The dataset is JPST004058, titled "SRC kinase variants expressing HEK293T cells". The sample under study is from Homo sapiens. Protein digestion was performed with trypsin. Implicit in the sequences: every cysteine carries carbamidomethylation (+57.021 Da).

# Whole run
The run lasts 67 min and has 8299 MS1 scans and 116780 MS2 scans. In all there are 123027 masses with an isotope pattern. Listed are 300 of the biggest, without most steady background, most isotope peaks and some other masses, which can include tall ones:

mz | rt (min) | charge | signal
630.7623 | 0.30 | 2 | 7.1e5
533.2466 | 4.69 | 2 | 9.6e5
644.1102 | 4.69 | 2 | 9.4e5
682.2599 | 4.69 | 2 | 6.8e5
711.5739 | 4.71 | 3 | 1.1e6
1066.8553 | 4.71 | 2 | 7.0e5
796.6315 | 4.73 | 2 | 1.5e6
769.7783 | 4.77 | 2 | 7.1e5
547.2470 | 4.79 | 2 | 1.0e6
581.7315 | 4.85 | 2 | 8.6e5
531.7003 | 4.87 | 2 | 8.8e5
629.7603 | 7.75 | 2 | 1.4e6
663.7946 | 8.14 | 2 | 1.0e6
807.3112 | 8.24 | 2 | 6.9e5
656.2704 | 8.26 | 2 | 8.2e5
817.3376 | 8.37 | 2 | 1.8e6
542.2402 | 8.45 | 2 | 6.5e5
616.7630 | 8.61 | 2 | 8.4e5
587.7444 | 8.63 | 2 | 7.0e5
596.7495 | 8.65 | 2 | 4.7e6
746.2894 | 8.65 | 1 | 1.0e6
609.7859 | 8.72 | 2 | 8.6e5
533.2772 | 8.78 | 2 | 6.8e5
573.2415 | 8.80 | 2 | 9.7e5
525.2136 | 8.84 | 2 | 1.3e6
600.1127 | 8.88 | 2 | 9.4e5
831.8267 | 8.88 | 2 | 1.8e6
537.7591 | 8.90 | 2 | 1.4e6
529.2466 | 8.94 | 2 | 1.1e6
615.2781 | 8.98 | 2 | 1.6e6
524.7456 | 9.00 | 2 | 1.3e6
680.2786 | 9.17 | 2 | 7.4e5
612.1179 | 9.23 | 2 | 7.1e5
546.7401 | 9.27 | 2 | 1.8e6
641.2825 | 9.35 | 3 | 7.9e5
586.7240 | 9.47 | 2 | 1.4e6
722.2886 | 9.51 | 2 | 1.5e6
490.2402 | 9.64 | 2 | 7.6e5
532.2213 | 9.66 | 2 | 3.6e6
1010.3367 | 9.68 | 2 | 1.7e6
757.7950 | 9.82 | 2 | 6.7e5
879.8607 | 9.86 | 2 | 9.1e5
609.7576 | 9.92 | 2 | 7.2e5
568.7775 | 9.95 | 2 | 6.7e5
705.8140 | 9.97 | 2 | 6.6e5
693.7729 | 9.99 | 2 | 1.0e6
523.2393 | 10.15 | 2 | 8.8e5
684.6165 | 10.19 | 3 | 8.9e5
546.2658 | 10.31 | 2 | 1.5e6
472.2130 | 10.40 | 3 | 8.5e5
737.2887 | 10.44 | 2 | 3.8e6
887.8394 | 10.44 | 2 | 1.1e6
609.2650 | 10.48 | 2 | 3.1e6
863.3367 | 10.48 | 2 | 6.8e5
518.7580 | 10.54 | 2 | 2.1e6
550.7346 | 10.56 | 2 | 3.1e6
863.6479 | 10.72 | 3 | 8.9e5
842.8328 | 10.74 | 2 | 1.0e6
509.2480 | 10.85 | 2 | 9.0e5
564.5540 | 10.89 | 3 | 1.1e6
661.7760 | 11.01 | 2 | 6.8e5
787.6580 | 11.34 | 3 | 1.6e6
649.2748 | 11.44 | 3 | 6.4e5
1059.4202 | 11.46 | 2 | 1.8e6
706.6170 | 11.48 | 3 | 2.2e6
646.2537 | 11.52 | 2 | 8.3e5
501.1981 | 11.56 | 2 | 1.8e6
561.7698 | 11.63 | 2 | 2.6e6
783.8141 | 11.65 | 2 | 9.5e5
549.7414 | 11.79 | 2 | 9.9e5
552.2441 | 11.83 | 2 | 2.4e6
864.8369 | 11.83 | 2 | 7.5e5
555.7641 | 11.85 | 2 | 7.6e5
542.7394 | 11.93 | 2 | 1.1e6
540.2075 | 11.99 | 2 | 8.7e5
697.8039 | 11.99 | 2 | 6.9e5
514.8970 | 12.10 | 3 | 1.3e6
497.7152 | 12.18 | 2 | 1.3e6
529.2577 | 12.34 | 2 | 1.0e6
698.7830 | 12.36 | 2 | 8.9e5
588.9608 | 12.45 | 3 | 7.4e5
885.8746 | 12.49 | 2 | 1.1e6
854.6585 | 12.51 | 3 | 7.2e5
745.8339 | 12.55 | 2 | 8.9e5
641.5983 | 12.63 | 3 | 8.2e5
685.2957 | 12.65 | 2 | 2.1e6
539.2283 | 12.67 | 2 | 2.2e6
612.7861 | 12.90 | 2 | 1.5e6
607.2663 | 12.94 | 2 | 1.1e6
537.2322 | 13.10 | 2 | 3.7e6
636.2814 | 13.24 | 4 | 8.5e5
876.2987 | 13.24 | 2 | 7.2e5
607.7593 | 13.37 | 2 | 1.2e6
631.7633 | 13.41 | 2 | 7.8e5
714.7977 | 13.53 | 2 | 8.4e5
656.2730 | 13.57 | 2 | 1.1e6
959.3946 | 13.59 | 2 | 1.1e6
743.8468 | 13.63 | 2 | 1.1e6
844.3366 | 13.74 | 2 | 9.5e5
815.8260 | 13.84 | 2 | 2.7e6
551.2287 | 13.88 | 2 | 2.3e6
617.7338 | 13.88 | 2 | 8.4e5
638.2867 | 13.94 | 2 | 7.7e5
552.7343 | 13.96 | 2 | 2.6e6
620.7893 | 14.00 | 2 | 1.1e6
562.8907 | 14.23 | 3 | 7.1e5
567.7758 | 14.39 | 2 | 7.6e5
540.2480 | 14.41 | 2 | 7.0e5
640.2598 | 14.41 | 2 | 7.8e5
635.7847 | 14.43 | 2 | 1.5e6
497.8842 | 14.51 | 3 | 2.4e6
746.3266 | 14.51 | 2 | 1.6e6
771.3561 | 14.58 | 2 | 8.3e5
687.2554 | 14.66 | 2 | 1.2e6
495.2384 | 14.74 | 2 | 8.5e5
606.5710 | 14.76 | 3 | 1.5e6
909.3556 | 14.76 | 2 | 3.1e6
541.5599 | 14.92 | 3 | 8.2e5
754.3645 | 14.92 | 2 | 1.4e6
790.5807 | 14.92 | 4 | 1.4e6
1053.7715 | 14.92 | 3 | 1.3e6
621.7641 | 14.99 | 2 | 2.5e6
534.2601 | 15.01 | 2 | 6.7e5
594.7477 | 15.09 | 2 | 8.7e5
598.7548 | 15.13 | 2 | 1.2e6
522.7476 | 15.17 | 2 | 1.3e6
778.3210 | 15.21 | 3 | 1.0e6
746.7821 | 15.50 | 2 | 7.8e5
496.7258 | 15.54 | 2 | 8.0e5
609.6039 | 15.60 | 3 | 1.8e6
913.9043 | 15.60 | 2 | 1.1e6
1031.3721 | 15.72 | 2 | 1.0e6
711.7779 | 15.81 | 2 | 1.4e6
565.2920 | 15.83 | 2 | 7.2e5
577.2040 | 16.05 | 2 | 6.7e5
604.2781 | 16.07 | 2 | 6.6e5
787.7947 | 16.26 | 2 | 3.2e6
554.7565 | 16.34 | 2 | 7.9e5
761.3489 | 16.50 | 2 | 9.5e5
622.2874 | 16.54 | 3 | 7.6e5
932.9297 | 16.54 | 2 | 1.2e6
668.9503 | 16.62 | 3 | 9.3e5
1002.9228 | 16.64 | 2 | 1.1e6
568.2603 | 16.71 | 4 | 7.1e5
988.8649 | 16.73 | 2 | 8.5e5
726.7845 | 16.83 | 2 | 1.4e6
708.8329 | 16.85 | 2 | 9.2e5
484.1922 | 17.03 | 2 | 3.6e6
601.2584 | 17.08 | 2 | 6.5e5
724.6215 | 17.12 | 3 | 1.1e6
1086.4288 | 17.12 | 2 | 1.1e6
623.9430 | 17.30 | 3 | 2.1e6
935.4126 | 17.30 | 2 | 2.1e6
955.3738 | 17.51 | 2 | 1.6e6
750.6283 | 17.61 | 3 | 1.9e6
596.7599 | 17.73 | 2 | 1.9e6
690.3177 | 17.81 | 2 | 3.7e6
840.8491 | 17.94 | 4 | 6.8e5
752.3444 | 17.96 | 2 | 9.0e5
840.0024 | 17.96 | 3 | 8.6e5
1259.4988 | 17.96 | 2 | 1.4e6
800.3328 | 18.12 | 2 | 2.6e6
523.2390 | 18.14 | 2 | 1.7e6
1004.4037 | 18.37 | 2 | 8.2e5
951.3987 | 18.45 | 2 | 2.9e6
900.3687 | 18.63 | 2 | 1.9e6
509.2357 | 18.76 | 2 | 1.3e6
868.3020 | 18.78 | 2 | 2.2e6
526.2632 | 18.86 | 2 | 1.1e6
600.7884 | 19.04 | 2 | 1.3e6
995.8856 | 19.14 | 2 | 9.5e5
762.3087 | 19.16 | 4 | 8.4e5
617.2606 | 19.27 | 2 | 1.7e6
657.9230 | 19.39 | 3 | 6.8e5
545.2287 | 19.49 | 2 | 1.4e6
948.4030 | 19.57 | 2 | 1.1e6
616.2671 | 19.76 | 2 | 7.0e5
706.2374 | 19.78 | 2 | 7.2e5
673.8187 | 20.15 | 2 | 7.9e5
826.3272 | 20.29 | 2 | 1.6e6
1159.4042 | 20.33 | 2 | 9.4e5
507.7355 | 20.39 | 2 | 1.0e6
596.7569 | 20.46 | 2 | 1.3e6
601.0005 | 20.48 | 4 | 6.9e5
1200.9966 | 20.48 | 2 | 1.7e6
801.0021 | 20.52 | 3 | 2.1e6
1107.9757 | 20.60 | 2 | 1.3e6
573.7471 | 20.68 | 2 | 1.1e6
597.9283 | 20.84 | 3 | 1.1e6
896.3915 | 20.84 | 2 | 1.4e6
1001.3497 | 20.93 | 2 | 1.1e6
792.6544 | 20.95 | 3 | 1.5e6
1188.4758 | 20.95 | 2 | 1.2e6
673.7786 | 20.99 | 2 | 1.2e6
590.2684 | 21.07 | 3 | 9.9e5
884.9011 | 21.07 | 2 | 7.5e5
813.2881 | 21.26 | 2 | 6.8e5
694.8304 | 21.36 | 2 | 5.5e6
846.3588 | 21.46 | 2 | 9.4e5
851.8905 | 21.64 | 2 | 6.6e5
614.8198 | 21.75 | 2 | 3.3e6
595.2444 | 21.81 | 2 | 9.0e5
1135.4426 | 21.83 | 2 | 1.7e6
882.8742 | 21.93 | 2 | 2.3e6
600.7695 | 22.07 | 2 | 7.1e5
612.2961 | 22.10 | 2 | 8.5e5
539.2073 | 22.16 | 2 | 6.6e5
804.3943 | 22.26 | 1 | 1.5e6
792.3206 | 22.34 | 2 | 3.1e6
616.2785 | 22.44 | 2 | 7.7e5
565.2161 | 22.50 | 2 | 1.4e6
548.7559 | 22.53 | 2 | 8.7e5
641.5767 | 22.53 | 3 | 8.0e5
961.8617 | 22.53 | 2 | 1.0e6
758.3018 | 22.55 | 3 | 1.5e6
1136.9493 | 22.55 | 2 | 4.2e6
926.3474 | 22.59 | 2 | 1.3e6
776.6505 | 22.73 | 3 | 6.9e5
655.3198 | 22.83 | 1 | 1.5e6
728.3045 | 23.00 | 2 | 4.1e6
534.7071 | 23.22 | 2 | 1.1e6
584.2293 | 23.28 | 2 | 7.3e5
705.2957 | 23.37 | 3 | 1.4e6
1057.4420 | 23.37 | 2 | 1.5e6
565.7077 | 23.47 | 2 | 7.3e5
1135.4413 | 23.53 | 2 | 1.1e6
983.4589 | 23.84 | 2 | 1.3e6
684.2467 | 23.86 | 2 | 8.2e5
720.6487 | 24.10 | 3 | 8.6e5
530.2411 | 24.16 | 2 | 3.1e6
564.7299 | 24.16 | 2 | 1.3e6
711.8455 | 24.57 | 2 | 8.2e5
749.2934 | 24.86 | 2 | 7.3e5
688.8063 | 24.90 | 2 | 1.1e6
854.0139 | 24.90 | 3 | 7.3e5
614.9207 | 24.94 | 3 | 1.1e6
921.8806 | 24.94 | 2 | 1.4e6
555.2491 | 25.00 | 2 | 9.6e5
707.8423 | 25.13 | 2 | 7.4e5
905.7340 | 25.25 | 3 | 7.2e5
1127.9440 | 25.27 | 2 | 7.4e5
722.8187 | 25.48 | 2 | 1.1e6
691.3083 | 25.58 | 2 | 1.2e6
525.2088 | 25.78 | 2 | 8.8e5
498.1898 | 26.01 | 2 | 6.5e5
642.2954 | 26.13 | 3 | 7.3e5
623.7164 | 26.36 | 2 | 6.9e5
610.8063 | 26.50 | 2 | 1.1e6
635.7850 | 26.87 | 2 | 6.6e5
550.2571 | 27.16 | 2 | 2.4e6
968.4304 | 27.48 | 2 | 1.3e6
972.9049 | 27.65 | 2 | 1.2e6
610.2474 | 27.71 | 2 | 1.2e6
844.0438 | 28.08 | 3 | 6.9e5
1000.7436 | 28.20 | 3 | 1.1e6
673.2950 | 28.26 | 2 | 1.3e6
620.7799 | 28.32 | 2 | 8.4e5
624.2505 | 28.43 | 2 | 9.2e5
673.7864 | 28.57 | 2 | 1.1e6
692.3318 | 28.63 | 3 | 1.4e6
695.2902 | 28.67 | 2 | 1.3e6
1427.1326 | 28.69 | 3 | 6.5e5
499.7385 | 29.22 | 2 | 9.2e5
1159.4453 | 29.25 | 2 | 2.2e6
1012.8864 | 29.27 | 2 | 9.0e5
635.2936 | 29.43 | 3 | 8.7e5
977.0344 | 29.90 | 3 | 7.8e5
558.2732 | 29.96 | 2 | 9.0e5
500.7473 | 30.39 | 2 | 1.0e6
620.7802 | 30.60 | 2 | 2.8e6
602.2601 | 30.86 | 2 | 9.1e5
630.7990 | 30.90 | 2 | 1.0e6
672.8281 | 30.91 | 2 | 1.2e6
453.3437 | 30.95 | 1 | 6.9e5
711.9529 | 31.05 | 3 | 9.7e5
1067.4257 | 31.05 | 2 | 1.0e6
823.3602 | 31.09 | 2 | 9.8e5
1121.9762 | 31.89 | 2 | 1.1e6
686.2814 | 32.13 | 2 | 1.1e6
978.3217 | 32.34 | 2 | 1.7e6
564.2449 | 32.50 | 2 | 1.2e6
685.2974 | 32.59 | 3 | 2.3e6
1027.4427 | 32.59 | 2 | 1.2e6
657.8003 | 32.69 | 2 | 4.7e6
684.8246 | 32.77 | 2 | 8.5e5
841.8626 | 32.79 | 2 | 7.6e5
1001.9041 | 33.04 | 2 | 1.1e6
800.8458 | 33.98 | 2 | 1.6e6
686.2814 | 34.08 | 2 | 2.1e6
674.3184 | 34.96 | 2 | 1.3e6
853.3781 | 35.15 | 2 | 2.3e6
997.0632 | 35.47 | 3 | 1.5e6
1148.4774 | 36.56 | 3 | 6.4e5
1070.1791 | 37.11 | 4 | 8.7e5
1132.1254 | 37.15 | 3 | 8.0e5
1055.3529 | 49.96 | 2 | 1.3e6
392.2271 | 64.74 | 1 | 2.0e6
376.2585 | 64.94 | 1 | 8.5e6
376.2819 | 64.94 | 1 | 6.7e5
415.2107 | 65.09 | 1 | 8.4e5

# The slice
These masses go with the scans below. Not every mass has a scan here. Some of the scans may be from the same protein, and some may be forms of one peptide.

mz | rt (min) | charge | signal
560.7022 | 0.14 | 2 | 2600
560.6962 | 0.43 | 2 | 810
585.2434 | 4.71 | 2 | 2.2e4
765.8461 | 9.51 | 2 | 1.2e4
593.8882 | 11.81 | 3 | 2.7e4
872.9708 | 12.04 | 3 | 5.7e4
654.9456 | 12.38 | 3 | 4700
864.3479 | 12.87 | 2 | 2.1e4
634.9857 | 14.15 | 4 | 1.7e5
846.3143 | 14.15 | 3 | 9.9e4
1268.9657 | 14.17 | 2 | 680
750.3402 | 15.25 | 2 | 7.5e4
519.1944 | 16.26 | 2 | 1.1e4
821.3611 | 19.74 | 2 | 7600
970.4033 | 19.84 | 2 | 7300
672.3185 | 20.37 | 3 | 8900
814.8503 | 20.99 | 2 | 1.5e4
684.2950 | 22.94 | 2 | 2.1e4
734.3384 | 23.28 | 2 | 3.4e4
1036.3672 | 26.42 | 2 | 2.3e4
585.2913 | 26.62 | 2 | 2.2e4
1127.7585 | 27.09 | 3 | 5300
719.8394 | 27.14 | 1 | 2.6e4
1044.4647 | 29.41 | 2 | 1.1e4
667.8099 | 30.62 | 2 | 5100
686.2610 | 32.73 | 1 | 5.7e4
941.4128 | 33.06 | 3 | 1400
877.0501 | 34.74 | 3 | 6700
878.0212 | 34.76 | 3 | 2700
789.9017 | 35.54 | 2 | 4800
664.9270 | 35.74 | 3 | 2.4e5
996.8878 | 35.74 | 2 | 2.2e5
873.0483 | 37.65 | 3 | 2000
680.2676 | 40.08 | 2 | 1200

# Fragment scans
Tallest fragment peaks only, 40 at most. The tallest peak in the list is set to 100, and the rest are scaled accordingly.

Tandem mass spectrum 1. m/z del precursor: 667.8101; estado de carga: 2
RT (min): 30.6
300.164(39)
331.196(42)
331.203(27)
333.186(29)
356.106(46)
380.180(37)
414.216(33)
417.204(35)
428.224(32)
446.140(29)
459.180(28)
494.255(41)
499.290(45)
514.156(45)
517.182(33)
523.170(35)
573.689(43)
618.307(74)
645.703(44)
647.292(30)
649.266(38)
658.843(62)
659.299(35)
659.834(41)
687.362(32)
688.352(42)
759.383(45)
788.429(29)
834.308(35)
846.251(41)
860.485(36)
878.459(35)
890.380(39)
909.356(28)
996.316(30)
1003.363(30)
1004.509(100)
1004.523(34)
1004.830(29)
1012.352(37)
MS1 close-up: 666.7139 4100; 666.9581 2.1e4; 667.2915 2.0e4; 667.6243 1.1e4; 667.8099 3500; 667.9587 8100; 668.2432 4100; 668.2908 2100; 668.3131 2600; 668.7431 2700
Explained peaks:
688.352	y6
759.383	y7
659.299	parent-17^2
Best hit: IDDMTAAPMDVR (60%); else something unlisted (40%)
Source protein: Replication protein A 32 kDa subunit (RPA2, P15927), if the peptide is right

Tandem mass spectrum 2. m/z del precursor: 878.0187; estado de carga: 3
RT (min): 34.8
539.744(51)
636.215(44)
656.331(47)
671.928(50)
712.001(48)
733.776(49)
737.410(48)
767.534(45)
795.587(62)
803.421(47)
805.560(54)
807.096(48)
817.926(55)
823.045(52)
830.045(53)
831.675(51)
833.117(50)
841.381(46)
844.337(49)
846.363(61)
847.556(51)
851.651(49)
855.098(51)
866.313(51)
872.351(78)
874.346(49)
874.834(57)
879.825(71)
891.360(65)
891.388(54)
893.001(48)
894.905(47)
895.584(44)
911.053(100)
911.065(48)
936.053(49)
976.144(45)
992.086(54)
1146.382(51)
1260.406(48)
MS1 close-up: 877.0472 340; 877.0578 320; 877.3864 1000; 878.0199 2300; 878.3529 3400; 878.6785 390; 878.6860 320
Explained peaks:
539.744	b9^2
872.351	parent-17^3
Best hit: DIQRPDSEHGLS[+79.9663]PDS[+79.9663]ENFDWK (45%); else DIQRPDS[+79.9663]EHGLS[+79.9663]PDSENFDWK (15%); else something unlisted (40%)
Same sequence; the site is what is uncertain.
Source protein: Adenomatous polyposis coli protein (APC, P25054), if the peptide is right

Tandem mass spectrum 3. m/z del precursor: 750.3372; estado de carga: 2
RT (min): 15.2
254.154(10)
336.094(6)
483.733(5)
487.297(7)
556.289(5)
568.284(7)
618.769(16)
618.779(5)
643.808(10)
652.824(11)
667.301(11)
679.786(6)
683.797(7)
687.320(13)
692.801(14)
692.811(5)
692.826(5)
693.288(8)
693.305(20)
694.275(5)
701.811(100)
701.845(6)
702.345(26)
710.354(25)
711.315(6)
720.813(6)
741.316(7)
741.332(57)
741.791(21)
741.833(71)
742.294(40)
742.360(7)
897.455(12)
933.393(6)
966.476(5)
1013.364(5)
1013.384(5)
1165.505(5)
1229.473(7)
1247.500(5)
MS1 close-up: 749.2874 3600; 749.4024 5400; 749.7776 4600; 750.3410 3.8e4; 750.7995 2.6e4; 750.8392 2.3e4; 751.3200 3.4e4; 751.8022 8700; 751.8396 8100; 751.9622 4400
Explained peaks: no ion series assigned
Best hit: unassigned

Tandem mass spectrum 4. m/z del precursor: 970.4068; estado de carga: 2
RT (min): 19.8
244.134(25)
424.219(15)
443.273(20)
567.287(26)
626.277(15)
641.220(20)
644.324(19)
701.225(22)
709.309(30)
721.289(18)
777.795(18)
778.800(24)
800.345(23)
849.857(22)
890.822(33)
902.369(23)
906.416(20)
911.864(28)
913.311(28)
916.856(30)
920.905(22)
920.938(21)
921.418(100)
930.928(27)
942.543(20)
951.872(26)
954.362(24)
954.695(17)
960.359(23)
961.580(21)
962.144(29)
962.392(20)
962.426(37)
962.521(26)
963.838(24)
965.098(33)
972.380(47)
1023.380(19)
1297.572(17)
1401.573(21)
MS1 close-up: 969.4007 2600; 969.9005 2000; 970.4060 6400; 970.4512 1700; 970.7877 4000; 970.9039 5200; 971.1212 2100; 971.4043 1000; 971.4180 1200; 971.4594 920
Explained peaks:
424.219	y4
626.277	y6
800.345	y8
954.362	b8
1401.573	b13
1023.380	b9-18
778.800	b15-17^2
921.418	parent-98^2
Best hit: RSSNDS[+79.9663]LNSVSSSDGYGK (35%); else RSS[+79.9663]NDSLNSVSSSDGYGK (25%); else RS[+79.9663]SNDSLNSVSSSDGYGK (25%); else something unlisted (15%)
Same sequence; the site is what is uncertain.
Source protein: Adenomatous polyposis coli protein (APC, P25054)

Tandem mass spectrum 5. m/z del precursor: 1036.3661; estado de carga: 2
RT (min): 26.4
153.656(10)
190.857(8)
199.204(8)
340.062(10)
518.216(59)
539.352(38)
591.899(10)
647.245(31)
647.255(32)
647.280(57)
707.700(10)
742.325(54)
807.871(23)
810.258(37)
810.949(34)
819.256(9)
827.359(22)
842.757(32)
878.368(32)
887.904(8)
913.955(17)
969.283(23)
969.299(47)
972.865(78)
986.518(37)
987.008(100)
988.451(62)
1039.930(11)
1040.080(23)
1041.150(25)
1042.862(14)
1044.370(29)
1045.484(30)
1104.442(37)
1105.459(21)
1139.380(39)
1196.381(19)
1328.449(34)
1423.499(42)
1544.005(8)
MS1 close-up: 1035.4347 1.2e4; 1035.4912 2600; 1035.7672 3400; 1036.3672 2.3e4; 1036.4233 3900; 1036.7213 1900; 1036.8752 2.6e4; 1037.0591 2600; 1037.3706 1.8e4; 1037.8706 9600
Explained peaks:
647.245	y4
1423.499	y10
969.283	b7
Best hit: GHMCYCCPEMVEY[+79.9663]QK (60%); else something unlisted (40%)
Source protein: Pogo transposable element with ZNF domain (POGZ, Q7Z3K3), if the peptide is right

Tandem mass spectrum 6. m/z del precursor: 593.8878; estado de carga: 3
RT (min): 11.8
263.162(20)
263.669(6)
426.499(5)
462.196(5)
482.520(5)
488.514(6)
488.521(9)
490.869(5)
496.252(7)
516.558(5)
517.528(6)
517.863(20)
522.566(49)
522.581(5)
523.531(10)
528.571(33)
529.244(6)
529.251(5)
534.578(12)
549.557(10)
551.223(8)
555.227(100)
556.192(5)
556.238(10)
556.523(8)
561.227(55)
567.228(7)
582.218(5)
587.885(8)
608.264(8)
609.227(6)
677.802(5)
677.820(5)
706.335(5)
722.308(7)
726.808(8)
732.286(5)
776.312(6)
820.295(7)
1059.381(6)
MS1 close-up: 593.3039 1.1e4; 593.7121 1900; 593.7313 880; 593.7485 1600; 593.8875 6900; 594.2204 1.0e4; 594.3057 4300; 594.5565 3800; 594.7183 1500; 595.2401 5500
Explained peaks: no ion series assigned
Best hit: unassigned

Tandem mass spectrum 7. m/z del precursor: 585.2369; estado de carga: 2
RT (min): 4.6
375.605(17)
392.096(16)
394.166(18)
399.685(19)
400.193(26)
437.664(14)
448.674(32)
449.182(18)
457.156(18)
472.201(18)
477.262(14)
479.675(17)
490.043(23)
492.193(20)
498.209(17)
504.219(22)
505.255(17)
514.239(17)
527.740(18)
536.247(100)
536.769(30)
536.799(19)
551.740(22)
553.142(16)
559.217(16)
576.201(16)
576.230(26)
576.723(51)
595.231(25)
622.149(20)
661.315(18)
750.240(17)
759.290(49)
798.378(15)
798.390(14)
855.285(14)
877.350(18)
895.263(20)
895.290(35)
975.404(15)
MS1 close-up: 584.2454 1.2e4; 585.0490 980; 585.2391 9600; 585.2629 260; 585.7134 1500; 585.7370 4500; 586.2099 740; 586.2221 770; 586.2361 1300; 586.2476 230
Explained peaks:
477.262	y4
759.290	y6
448.674	y7^2
492.193	y8^2
895.263	b7
661.315	y6-98
798.378	y7-98
399.685	y7-98^2
595.231	b5-98
536.247	parent-98^2
576.230	parent-18^2
576.723	parent-17^2
392.096	internal SHS[+79.9663]
Best hit: WSHS[+79.9663]DSDKK (90%); else WSHSDS[+79.9663]DKK (10%)
Same sequence; the site is what is uncertain.
Source protein: Corepressor interacting with RBPJ 1 (CIR1, Q86X95)

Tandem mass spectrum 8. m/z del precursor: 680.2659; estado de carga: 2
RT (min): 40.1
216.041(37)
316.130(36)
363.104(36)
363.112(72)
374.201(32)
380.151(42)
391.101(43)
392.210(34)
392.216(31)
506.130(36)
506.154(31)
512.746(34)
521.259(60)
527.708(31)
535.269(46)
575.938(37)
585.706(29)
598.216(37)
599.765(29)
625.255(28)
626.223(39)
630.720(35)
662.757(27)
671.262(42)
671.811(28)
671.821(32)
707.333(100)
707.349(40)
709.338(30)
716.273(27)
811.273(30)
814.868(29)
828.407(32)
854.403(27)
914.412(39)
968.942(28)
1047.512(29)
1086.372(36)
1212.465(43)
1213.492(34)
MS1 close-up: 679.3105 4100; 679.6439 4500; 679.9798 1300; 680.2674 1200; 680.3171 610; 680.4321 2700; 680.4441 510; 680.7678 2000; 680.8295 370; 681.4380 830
Explained peaks:
392.216	y4
521.259	y5
707.333	y6
854.403	y7
1212.465	y9
391.101	b2
506.130	b3
374.201	y4-18
598.216	y9-17^2
363.112	a2
671.262	parent-18^2
216.041	imm. Y(ph)
Best hit: FY[+79.9663]DFWESSAK (99%)
Source protein: Serine/threonine-protein kinase WNK2 (WNK2, Q9Y3S1)

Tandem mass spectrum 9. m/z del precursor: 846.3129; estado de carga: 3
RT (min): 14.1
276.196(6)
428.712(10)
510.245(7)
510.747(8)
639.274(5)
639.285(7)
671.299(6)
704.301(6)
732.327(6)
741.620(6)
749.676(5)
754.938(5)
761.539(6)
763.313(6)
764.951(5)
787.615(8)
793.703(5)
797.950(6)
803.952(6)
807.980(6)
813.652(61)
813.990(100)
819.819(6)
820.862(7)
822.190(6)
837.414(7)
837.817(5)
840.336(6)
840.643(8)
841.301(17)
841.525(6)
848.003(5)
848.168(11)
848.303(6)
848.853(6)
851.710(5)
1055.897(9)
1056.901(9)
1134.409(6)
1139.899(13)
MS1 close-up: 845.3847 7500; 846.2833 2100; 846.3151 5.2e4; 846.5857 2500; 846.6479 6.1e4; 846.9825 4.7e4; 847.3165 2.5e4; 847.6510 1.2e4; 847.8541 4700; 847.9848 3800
Explained peaks:
671.299	y5
428.712	y7^2
510.245	y8^2
639.285	y10^2
1055.897	y17^2
813.652	parent-98^3
840.643	parent-17^3
510.747	y8^2 iso1
813.990	parent-98^3 iso1
Best hit: KMS[+79.9663]DDEDDDEEEYGKEEHEK (85%); else KMSDDEDDDEEEY[+79.9663]GKEEHEK (5%)
Same sequence; the site is what is uncertain.
Source protein: Transcription elongation factor SPT6 (SUPT6H, Q7KZ85)

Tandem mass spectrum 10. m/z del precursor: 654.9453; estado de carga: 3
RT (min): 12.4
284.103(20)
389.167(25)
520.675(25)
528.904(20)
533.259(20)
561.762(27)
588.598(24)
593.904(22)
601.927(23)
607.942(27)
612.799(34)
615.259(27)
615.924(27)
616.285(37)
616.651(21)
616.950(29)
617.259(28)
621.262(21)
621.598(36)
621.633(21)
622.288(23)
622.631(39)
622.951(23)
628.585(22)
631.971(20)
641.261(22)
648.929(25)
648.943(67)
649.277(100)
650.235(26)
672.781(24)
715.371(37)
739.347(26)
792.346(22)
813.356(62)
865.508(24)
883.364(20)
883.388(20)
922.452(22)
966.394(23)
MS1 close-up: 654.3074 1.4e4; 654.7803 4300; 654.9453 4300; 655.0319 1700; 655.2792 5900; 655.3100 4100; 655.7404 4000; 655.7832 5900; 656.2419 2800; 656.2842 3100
Explained peaks:
641.261	y5
813.356	y7
715.371	y7-98
617.259	b12-18^2
612.799	b13-98^2
622.288	parent-98^3
648.943	parent-18^3
649.277	parent-17^3
Best hit: T[+79.9663]PASKSPSEGQTATTS[+79.9663]PR (20%); else TPASKS[+79.9663]PSEGQTATTS[+79.9663]PR (15%); else TPASKSPS[+79.9663]EGQTATTS[+79.9663]PR (5%); else something unlisted (60%)
Same sequence; the site is what is uncertain.
Source protein: Adenomatous polyposis coli protein (APC, P25054), if the peptide is right

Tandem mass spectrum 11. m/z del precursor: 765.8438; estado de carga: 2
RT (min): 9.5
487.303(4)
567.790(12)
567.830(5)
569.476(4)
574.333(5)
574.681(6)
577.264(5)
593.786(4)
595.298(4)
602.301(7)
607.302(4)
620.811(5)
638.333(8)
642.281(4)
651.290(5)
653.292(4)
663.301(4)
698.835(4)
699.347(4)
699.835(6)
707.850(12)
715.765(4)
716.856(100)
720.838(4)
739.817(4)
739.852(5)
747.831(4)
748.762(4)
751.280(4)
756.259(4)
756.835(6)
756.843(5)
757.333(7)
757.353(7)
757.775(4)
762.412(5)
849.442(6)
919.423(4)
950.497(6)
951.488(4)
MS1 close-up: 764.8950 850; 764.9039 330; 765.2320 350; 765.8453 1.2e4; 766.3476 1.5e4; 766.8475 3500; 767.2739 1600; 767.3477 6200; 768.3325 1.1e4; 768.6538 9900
Explained peaks:
487.303	y4
574.333	y5
762.412	y7
849.442	y8
950.497	y9
567.790	y11^2
651.290	y12^2
602.301	y12-98^2
642.281	y12-18^2
751.280	b8-18
716.856	parent-98^2
756.835	parent-18^2
757.333	parent-17^2
Best hit: ASAS[+79.9663]PSTSSTSSRPK (95%)
Source protein: Phosphatase and actin regulator 2 (PHACTR2, O75167)

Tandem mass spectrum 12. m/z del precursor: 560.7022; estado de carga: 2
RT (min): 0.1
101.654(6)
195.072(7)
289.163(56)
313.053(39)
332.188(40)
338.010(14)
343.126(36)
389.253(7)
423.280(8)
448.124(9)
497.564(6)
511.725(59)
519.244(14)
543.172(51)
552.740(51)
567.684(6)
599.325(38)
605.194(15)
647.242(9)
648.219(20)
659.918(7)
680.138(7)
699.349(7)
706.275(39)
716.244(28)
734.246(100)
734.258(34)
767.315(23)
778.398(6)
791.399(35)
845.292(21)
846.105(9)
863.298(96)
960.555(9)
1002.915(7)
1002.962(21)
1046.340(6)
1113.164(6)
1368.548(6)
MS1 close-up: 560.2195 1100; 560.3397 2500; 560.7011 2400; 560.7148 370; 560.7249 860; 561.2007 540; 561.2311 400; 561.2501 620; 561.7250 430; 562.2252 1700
Explained peaks:
289.163	y2
734.246	y5
863.298	y6
716.244	y5-18
845.292	y6-18
Best hit: EQESY[+79.9663]DNR (85%); else something unlisted (15%)
Source protein: Corepressor interacting with RBPJ 1 (CIR1, Q86X95)

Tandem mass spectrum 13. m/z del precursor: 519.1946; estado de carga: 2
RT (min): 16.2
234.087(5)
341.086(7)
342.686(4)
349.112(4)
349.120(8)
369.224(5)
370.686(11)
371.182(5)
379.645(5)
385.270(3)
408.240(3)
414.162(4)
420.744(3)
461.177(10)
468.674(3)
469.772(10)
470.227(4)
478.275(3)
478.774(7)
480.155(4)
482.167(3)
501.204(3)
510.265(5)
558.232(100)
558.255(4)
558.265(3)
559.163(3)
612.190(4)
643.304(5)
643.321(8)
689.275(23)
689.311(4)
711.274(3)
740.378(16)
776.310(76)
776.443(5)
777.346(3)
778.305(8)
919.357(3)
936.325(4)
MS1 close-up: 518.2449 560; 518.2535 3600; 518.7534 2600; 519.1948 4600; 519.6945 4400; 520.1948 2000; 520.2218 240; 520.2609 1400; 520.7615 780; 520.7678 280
Explained peaks:
461.177	y3
558.232	y4
689.275	y5
776.310	y6
936.325	y7
468.674	y7^2
349.120	b3
480.155	b4
379.645	y6-18^2
234.087	a2
559.163	internal SMPY[+79.9663]
Best hit: TCSMPY[+79.9663]AK (99%)
Source protein: Adenomatous polyposis coli protein (APC, P25054)

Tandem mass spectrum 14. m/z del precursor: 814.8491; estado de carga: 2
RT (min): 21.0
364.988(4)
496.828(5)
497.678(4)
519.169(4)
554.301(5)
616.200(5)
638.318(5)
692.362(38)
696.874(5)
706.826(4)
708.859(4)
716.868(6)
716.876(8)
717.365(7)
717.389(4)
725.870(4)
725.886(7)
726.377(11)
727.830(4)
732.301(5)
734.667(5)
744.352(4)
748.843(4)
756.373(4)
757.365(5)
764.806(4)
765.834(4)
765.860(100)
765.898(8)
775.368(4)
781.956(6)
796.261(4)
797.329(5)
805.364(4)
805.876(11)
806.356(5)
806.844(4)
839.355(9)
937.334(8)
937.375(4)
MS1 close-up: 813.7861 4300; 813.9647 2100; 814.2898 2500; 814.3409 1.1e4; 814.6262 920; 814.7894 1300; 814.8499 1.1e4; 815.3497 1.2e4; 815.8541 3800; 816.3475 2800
Explained peaks:
692.362	y5
937.334	b6
732.301	y10-18^2
839.355	b6-98
765.860	parent-98^2
Best hit: FRRS[+79.9663]ET[+79.9663]PPHWR (60%); else something unlisted (40%)
Source protein: Peptidyl-prolyl cis-trans isomerase G (PPIG, Q13427), if the peptide is right

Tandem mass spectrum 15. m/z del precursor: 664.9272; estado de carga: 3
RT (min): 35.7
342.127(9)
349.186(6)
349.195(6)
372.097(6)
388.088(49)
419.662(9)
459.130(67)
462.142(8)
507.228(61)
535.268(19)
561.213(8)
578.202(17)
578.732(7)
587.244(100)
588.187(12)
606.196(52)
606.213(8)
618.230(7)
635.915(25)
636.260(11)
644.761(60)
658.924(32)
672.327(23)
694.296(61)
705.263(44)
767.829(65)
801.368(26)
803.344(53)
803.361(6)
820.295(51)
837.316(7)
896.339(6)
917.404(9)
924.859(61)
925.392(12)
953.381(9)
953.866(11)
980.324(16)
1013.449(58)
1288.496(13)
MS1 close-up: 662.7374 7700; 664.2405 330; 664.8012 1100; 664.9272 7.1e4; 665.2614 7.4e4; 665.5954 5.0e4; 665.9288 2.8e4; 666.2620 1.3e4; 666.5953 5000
Explained peaks:
349.186	y3
535.268	y4
672.327	y5
801.368	y6
1013.449	y8
507.228	y8^2
587.244	y9^2
1288.496	y10
644.761	y10^2
694.296	y11^2
767.829	y12^2
803.344	y13^2
924.859	y14^2
953.381	y15^2
635.915	y15^3
388.088	b3
459.130	b4
606.196	b5
705.263	b6
820.295	b7
980.324	b8
578.732	y9-17^2
588.187	b5-18
578.202	a5
658.924	parent-18^3
342.127	internal PDE
372.097	internal GY[+79.9663]A
462.142	internal Y[+79.9663]AF
561.213	internal Y[+79.9663]AFV
Best hit: SGY[+79.9663]AFVDCPDEHWAMK (99%)
Source protein: Insulin-like growth factor 2 mRNA-binding protein 1 (IGF2BP1, Q9NZI8)

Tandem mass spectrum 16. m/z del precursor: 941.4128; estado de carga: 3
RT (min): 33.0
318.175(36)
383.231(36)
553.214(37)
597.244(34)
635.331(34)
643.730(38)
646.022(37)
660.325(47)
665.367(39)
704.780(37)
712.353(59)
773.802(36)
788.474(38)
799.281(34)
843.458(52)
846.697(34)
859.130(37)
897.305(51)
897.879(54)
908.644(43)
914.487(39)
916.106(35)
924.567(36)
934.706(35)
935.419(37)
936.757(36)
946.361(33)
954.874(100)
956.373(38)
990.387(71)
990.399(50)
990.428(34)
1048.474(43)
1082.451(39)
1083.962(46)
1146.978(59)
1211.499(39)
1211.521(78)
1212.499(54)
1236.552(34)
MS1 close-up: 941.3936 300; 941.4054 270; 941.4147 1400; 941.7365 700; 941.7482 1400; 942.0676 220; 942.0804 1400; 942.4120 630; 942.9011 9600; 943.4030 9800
Explained peaks:
318.175	y3
704.780	y11^2
954.874	y15^2
990.399	y16^2
1082.451	y18^2
1146.978	y19^2
1211.499	y20^2
843.458	b8
914.487	b9
946.361	y15-17^2
383.231	b4-18
712.353	b7-18
935.419	parent-18^3
Best hit: SVTLEEAIAEQNESERCEY[+79.9663]SVGNK (90%)
Source protein: BCL-6 corepressor (BCOR, Q6W2J9)

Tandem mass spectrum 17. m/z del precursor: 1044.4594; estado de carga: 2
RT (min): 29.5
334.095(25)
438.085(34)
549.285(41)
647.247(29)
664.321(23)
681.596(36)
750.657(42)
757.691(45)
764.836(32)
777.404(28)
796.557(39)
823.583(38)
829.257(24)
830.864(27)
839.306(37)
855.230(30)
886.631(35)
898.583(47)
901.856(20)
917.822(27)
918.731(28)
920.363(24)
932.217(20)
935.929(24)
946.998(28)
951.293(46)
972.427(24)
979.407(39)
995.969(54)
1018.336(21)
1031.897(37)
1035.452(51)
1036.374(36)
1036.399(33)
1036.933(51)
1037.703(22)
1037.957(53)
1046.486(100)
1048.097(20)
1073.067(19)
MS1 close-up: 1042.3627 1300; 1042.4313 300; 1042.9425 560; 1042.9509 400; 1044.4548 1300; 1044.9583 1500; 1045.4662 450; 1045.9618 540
Explained peaks:
549.285	y5
664.321	y6
777.404	y7
972.427	y17^2
1018.336	b9
920.363	b9-98
647.247	b12-18^2
764.836	b15-98^2
1035.452	parent-18^2
Best hit: SGRS[+79.9663]PTGNT[+79.9663]PPVIDSVSEK (35%); else S[+79.9663]GRSPTGNT[+79.9663]PPVIDSVSEK (20%); else S[+79.9663]GRS[+79.9663]PTGNTPPVIDSVSEK (20%); else SGRSPT[+79.9663]GNT[+79.9663]PPVIDSVSEK (5%); else something unlisted (20%)
Same sequence; the site is what is uncertain.
Source protein: Adenomatous polyposis coli protein (APC, P25054)

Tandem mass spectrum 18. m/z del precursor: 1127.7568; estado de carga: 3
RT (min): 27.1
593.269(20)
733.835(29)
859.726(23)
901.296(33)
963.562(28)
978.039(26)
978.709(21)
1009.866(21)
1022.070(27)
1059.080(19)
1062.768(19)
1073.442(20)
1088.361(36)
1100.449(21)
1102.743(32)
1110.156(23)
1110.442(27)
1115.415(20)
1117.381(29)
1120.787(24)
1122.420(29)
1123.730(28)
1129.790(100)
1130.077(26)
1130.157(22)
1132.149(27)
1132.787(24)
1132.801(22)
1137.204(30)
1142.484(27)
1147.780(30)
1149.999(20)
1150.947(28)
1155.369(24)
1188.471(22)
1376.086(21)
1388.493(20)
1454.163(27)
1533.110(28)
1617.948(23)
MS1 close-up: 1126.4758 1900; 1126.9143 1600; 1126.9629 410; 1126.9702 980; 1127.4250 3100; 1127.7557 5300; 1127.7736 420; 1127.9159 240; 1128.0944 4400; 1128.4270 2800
Explained peaks: no ion series assigned
Best hit: no reliable match

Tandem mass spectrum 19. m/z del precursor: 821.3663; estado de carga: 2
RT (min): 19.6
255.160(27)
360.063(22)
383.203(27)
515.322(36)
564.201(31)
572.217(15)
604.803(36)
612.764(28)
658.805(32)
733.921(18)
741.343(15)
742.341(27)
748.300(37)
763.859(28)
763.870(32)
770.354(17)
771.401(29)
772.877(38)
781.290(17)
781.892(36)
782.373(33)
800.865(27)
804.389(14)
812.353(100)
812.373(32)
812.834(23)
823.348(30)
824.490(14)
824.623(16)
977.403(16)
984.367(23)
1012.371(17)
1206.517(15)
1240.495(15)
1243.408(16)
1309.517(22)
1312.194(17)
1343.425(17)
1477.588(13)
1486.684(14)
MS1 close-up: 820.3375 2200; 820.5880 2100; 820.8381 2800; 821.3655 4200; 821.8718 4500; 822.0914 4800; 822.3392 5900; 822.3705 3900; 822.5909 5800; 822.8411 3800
Explained peaks:
515.322	y5
383.203	b3
1012.371	b8
564.201	b9^2
1240.495	b10
748.300	b13^2
1309.517	b11-18
1477.588	b13-18
812.353	parent-18^2
812.834	parent-17^2
Best hit: RPEPSSDY[+79.9663]DLSPAK (55%); else RPEPSS[+79.9663]DYDLSPAK (25%); else RPEPS[+79.9663]SDYDLSPAK (10%)
Same sequence; the site is what is uncertain.
Source protein: BCL-6 corepressor (BCOR, Q6W2J9)

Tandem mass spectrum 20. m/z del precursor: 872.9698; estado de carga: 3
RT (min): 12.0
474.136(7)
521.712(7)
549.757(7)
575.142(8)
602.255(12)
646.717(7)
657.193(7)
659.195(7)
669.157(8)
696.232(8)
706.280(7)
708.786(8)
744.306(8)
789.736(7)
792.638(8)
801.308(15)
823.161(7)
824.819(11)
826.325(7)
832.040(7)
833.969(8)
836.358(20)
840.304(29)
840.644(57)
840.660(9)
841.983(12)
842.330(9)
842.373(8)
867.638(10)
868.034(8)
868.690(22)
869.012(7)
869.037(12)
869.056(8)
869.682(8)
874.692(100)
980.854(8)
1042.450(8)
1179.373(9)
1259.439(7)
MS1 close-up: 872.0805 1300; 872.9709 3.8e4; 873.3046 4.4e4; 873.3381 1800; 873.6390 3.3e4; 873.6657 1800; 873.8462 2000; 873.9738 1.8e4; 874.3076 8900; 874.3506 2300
Explained peaks:
801.308	y12^2
980.854	y15^2
1179.373	y18^2
657.193	b5
840.304	parent-98^3
840.644	parent-98^3 iso1
Best hit: KMS[+79.9663]DDEDDDEEEY[+79.9663]GKEEHEK (60%); else something unlisted (40%)
Source protein: Transcription elongation factor SPT6 (SUPT6H, Q7KZ85), if the peptide is right

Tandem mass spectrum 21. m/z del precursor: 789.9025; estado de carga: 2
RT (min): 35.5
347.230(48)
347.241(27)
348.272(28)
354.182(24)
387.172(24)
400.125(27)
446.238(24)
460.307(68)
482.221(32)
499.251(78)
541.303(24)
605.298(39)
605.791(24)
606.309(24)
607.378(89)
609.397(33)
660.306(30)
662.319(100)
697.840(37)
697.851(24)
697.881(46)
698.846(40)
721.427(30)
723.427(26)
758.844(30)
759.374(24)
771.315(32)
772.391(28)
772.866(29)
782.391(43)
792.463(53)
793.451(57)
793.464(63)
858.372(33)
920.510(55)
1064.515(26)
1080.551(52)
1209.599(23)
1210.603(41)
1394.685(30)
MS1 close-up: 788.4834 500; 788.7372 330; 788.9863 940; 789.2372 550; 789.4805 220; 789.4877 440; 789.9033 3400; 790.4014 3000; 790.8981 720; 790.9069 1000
Explained peaks:
347.230	y3
460.307	y4
607.378	y5
721.427	y6
792.463	y7
920.510	y8
1080.551	y9
1209.599	y10
605.298	y10^2
662.319	y11^2
1394.685	y12
697.840	y12^2
499.251	b5
858.372	b8
482.221	b5-17
446.238	internal ANFI
Best hit: AIANECQANFISIK (99%)
Source protein: Transitional endoplasmic reticulum ATPase (VCP, P55072)

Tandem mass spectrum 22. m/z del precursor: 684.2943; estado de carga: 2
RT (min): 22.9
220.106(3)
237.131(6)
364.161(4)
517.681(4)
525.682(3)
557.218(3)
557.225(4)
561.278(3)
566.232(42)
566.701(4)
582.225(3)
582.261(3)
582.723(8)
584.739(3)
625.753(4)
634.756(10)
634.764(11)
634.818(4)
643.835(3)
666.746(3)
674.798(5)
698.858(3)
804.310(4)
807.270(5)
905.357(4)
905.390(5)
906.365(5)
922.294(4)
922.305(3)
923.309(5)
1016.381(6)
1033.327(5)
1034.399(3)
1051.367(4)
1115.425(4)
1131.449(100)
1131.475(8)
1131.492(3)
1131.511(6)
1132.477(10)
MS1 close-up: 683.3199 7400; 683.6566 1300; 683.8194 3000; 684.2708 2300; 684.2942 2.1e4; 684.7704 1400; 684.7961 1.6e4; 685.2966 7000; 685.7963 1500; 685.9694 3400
Explained peaks:
561.278	y4
804.310	y5
905.357	y6
1034.399	y7
1131.449	y8
566.232	y8^2
634.756	y9^2
237.131	b2
1016.381	y7-18
557.225	y8-18^2
625.753	y9-18^2
364.161	internal HPE
906.365	y6 iso1
Best hit: VHPETY[+79.9663]EWAR (99%)
Source protein: Transcription elongation factor SPT6 (SUPT6H, Q7KZ85)

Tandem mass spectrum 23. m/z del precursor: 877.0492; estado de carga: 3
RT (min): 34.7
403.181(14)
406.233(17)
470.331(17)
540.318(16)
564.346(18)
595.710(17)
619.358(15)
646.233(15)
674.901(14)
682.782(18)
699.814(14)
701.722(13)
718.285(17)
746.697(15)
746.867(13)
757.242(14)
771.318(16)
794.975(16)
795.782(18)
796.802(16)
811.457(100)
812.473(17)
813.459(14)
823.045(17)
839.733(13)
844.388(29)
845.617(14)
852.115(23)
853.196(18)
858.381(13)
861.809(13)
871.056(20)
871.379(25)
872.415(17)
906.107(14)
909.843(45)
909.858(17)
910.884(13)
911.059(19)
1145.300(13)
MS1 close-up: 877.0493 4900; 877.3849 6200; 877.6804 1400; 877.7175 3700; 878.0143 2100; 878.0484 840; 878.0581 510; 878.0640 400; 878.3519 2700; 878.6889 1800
Explained peaks:
470.331	y4
811.457	y7
406.233	y7^2
795.782	b14^2
909.843	b16^2
844.388	parent-98^3
871.056	parent-18^3
871.379	parent-17^3
Best hit: KVSGDSS[+79.9663]HTETT[+79.9663]AEEVPEDPLLK (5%); else KVSGDS[+79.9663]SHTETT[+79.9663]AEEVPEDPLLK (5%); else KVS[+79.9663]GDSSHTETT[+79.9663]AEEVPEDPLLK (5%); else KVS[+79.9663]GDSS[+79.9663]HTETTAEEVPEDPLLK (5%); else something unlisted (80%)
Same sequence; the site is what is uncertain.
Source protein: BCL-6 corepressor (BCOR, Q6W2J9), if the peptide is right

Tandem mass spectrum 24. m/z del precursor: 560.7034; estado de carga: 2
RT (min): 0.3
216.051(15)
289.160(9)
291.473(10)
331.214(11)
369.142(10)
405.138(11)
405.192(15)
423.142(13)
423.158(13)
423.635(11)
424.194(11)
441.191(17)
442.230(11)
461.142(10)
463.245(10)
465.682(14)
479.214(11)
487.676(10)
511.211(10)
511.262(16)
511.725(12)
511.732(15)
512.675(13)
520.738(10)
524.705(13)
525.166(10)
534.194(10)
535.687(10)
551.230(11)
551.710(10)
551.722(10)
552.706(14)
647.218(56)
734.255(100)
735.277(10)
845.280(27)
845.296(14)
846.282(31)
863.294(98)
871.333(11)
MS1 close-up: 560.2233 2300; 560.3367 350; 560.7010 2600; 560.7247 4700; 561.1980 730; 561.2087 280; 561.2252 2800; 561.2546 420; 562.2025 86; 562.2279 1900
The same precursor as scan 12 and at about the same time. Shared peaks include scan 12's y2, y5 and y6.
Explained peaks:
289.160	y2
647.218	y4
734.255	y5
863.294	y6
845.280	y6-18
846.282	y6-17
423.142	y6-18^2
423.635	y6-17^2
369.142	b3-18
Best hit: EQESY[+79.9663]DNR (99%)
Source protein: Corepressor interacting with RBPJ 1 (CIR1, Q86X95)

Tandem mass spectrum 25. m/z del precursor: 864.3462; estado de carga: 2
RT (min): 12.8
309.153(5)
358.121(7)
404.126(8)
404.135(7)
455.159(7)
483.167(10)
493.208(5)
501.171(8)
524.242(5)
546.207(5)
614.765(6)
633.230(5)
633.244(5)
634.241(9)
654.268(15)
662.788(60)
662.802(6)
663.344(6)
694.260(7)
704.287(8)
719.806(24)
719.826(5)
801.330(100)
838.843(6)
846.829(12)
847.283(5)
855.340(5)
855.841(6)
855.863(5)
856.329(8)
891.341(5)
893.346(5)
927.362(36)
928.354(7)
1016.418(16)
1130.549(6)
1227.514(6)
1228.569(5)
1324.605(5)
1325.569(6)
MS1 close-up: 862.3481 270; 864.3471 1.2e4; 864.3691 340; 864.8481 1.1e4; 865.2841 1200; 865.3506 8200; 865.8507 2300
Explained peaks:
546.207	y3
633.244	y4
801.330	y6
1016.418	y8
1227.514	y10
662.788	y11^2
719.806	y12^2
404.126	b3
501.171	b4
927.362	b8
654.268	y11-17^2
483.167	b4-18
694.260	b6-18
855.340	parent-18^2
855.841	parent-17^2
524.242	internal PPNSQ
Best hit: ECNPPNSQPASY[+79.9663]QR (99%)
Source protein: Peptidyl-prolyl cis-trans isomerase G (PPIG, Q13427)

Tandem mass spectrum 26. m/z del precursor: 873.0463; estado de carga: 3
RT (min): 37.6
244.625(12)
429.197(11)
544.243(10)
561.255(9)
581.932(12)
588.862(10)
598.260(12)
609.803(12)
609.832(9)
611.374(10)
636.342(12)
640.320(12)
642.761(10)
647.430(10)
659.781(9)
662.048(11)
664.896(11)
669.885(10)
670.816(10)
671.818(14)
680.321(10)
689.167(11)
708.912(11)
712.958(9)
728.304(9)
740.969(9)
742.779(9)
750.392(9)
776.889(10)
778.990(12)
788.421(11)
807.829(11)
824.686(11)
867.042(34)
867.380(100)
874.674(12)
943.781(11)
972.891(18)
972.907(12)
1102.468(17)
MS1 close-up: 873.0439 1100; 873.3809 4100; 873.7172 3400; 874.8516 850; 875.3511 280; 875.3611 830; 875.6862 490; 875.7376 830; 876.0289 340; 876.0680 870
Explained peaks:
1102.468	y18^2
429.197	y7-18^2
544.243	b5-17
867.042	parent-18^3
867.380	parent-17^3
Best hit: QAVDFLSNEGHIY[+79.9663]STVDDDHFK (40%); else QAVDFLSNEGHIYS[+79.9663]TVDDDHFK (10%); else something unlisted (50%)
Same sequence; the site is what is uncertain.
Source protein: Replication protein A 32 kDa subunit (RPA2, P15927), if the peptide is right

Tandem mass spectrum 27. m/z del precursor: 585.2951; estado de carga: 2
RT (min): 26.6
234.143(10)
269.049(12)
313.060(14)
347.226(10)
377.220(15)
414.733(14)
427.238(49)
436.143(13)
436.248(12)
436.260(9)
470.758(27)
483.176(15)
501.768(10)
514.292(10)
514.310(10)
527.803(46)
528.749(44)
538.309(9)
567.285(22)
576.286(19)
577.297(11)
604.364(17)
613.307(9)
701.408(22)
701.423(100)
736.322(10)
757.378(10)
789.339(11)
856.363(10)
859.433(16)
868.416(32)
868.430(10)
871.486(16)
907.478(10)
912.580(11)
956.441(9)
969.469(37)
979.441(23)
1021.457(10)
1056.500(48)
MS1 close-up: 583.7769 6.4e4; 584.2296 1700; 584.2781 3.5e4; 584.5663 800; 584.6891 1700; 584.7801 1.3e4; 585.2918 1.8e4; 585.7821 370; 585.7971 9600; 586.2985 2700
Explained peaks:
234.143	y2
347.226	y3
604.364	y6
701.423	y7
868.416	y8
969.469	y9
1056.500	y10
528.749	y10^2
871.486	y9-98
436.248	y9-98^2
576.286	parent-18^2
Best hit: ISTS[+79.9663]PSVALSK (98%)
Source protein: BCL-6 corepressor (BCOR, Q6W2J9)

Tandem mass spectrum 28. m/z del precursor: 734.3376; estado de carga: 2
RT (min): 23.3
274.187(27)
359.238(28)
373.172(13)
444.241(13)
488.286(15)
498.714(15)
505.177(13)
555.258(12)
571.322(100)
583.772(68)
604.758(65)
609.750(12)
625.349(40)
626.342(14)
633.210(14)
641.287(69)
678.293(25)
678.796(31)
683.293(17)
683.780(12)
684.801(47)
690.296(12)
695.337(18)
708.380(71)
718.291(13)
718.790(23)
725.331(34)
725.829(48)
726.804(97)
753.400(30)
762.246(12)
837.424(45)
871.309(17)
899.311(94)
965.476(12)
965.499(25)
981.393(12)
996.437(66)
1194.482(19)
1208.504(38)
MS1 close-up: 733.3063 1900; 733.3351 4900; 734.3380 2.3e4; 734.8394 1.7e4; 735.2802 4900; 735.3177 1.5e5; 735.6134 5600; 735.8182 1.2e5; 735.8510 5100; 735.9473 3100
Explained peaks:
274.187	y2
488.286	y4
625.349	y5
753.400	y6
996.437	y7
498.714	y7^2
555.258	y8^2
583.772	y9^2
641.287	y10^2
684.801	y11^2
1194.482	b10
725.331	parent-18^2
725.829	parent-17^2
373.172	internal SDGI
Best hit: VSDGIY[+79.9663]QHVDVR (99%)
Source protein: Transcription elongation factor SPT6 (SUPT6H, Q7KZ85)

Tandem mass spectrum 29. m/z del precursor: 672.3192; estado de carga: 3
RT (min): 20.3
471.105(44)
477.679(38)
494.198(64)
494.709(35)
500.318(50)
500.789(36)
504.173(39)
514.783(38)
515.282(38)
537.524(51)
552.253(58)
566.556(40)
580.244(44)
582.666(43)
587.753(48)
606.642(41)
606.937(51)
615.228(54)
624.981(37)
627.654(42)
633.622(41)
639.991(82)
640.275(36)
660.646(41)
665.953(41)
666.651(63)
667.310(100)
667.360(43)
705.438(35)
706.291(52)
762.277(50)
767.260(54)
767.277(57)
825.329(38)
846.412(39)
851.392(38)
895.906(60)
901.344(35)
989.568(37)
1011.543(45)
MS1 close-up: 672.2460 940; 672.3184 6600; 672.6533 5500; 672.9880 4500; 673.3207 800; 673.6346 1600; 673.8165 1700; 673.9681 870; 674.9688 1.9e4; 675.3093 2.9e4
Explained peaks:
762.277	y5
494.198	b4
514.783	b9^2
846.412	y14-98^2
1011.543	b9-17
666.651	parent-17^3
515.282	b9^2 iso1
Best hit: KPTS[+79.9663]PVKPIPQNTEY[+79.9663]R (70%); else KPT[+79.9663]SPVKPIPQNTEY[+79.9663]R (15%); else something unlisted (15%)
Same sequence; the site is what is uncertain.
Source protein: Adenomatous polyposis coli protein (APC, P25054)

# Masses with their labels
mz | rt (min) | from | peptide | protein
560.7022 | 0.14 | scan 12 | EQESY[+79.9663]DNR | CIR1
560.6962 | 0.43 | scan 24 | EQESY[+79.9663]DNR | CIR1
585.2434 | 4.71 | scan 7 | WSHS[+79.9663]DSDKK (site uncertain) | CIR1
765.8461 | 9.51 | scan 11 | ASAS[+79.9663]PSTSSTSSRPK | PHACTR2
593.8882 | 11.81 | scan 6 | not assigned | -
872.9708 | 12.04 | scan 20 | KMS[+79.9663]DDEDDDEEEY[+79.9663]GKEEHEK (uncertain) | SUPT6H, if the peptide is right
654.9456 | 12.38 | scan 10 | T[+79.9663]PASKSPSEGQTATTS[+79.9663]PR (only a guess) | APC, if the peptide is right
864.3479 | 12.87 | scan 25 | ECNPPNSQPASY[+79.9663]QR | PPIG
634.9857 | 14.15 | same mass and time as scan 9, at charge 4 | KMS[+79.9663]DDEDDDEEEYGKEEHEK (site uncertain) | SUPT6H
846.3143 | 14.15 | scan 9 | KMS[+79.9663]DDEDDDEEEYGKEEHEK (site uncertain) | SUPT6H
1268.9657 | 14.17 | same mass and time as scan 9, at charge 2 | KMS[+79.9663]DDEDDDEEEYGKEEHEK (site uncertain) | SUPT6H
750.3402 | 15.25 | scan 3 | not assigned | -
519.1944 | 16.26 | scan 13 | TCSMPY[+79.9663]AK | APC
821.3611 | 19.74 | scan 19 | RPEPSSDY[+79.9663]DLSPAK (site uncertain) | BCOR
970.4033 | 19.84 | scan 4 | RSSNDS[+79.9663]LNSVSSSDGYGK (site uncertain) | APC
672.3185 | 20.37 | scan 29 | KPTS[+79.9663]PVKPIPQNTEY[+79.9663]R (site uncertain) | APC
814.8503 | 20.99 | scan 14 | FRRS[+79.9663]ET[+79.9663]PPHWR (uncertain) | PPIG, if the peptide is right
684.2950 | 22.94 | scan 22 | VHPETY[+79.9663]EWAR | SUPT6H
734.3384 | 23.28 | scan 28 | VSDGIY[+79.9663]QHVDVR | SUPT6H
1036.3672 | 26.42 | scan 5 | GHMCYCCPEMVEY[+79.9663]QK (uncertain) | POGZ, if the peptide is right
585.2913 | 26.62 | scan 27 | ISTS[+79.9663]PSVALSK | BCOR
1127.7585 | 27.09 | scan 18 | not assigned | -
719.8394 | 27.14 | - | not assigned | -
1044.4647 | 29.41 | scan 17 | SGRS[+79.9663]PTGNT[+79.9663]PPVIDSVSEK (site uncertain) | APC
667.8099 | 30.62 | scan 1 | IDDMTAAPMDVR (uncertain) | RPA2, if the peptide is right
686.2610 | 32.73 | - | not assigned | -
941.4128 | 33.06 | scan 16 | SVTLEEAIAEQNESERCEY[+79.9663]SVGNK | BCOR
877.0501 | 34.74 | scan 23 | KVSGDSS[+79.9663]HTETT[+79.9663]AEEVPEDPLLK (only a guess) | BCOR, if the peptide is right
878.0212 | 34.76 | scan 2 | DIQRPDSEHGLS[+79.9663]PDS[+79.9663]ENFDWK (only a guess) | APC, if the peptide is right
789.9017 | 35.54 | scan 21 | AIANECQANFISIK | VCP
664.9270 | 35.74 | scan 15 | SGY[+79.9663]AFVDCPDEHWAMK | IGF2BP1
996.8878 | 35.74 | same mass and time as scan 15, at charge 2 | SGY[+79.9663]AFVDCPDEHWAMK | IGF2BP1
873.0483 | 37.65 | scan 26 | QAVDFLSNEGHIY[+79.9663]STVDDDHFK (only a guess) | RPA2, if the peptide is right
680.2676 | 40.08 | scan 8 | FY[+79.9663]DFWESSAK | WNK2

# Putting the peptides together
- Scans 4, 13, 17 and 29: 4 peptides of Adenomatous polyposis coli protein (APC, P25054). These scans cover residues 946-953, 958-975, 1771-1786 and 2671-2689 of its 2843 residues. Scans 2 and 10 may belong here too.
- Scans 7, 12 and 24: 2 peptides of Corepressor interacting with RBPJ 1 (CIR1, Q86X95). These scans cover residues 49-56 and 350-358 of its 450 residues.
- Scans 9, 22 and 28: 3 peptides of Transcription elongation factor SPT6 (SUPT6H, Q7KZ85). These scans cover residues 123-142, 1058-1067 and 1373-1384 of its 1726 residues. Scan 20 may belong here too.
- Scans 16, 19 and 27: 3 peptides of BCL-6 corepressor (BCOR, Q6W2J9). These scans cover residues 364-374, 1064-1087 and 1400-1413 of its 1755 residues. Scan 23 may belong here too.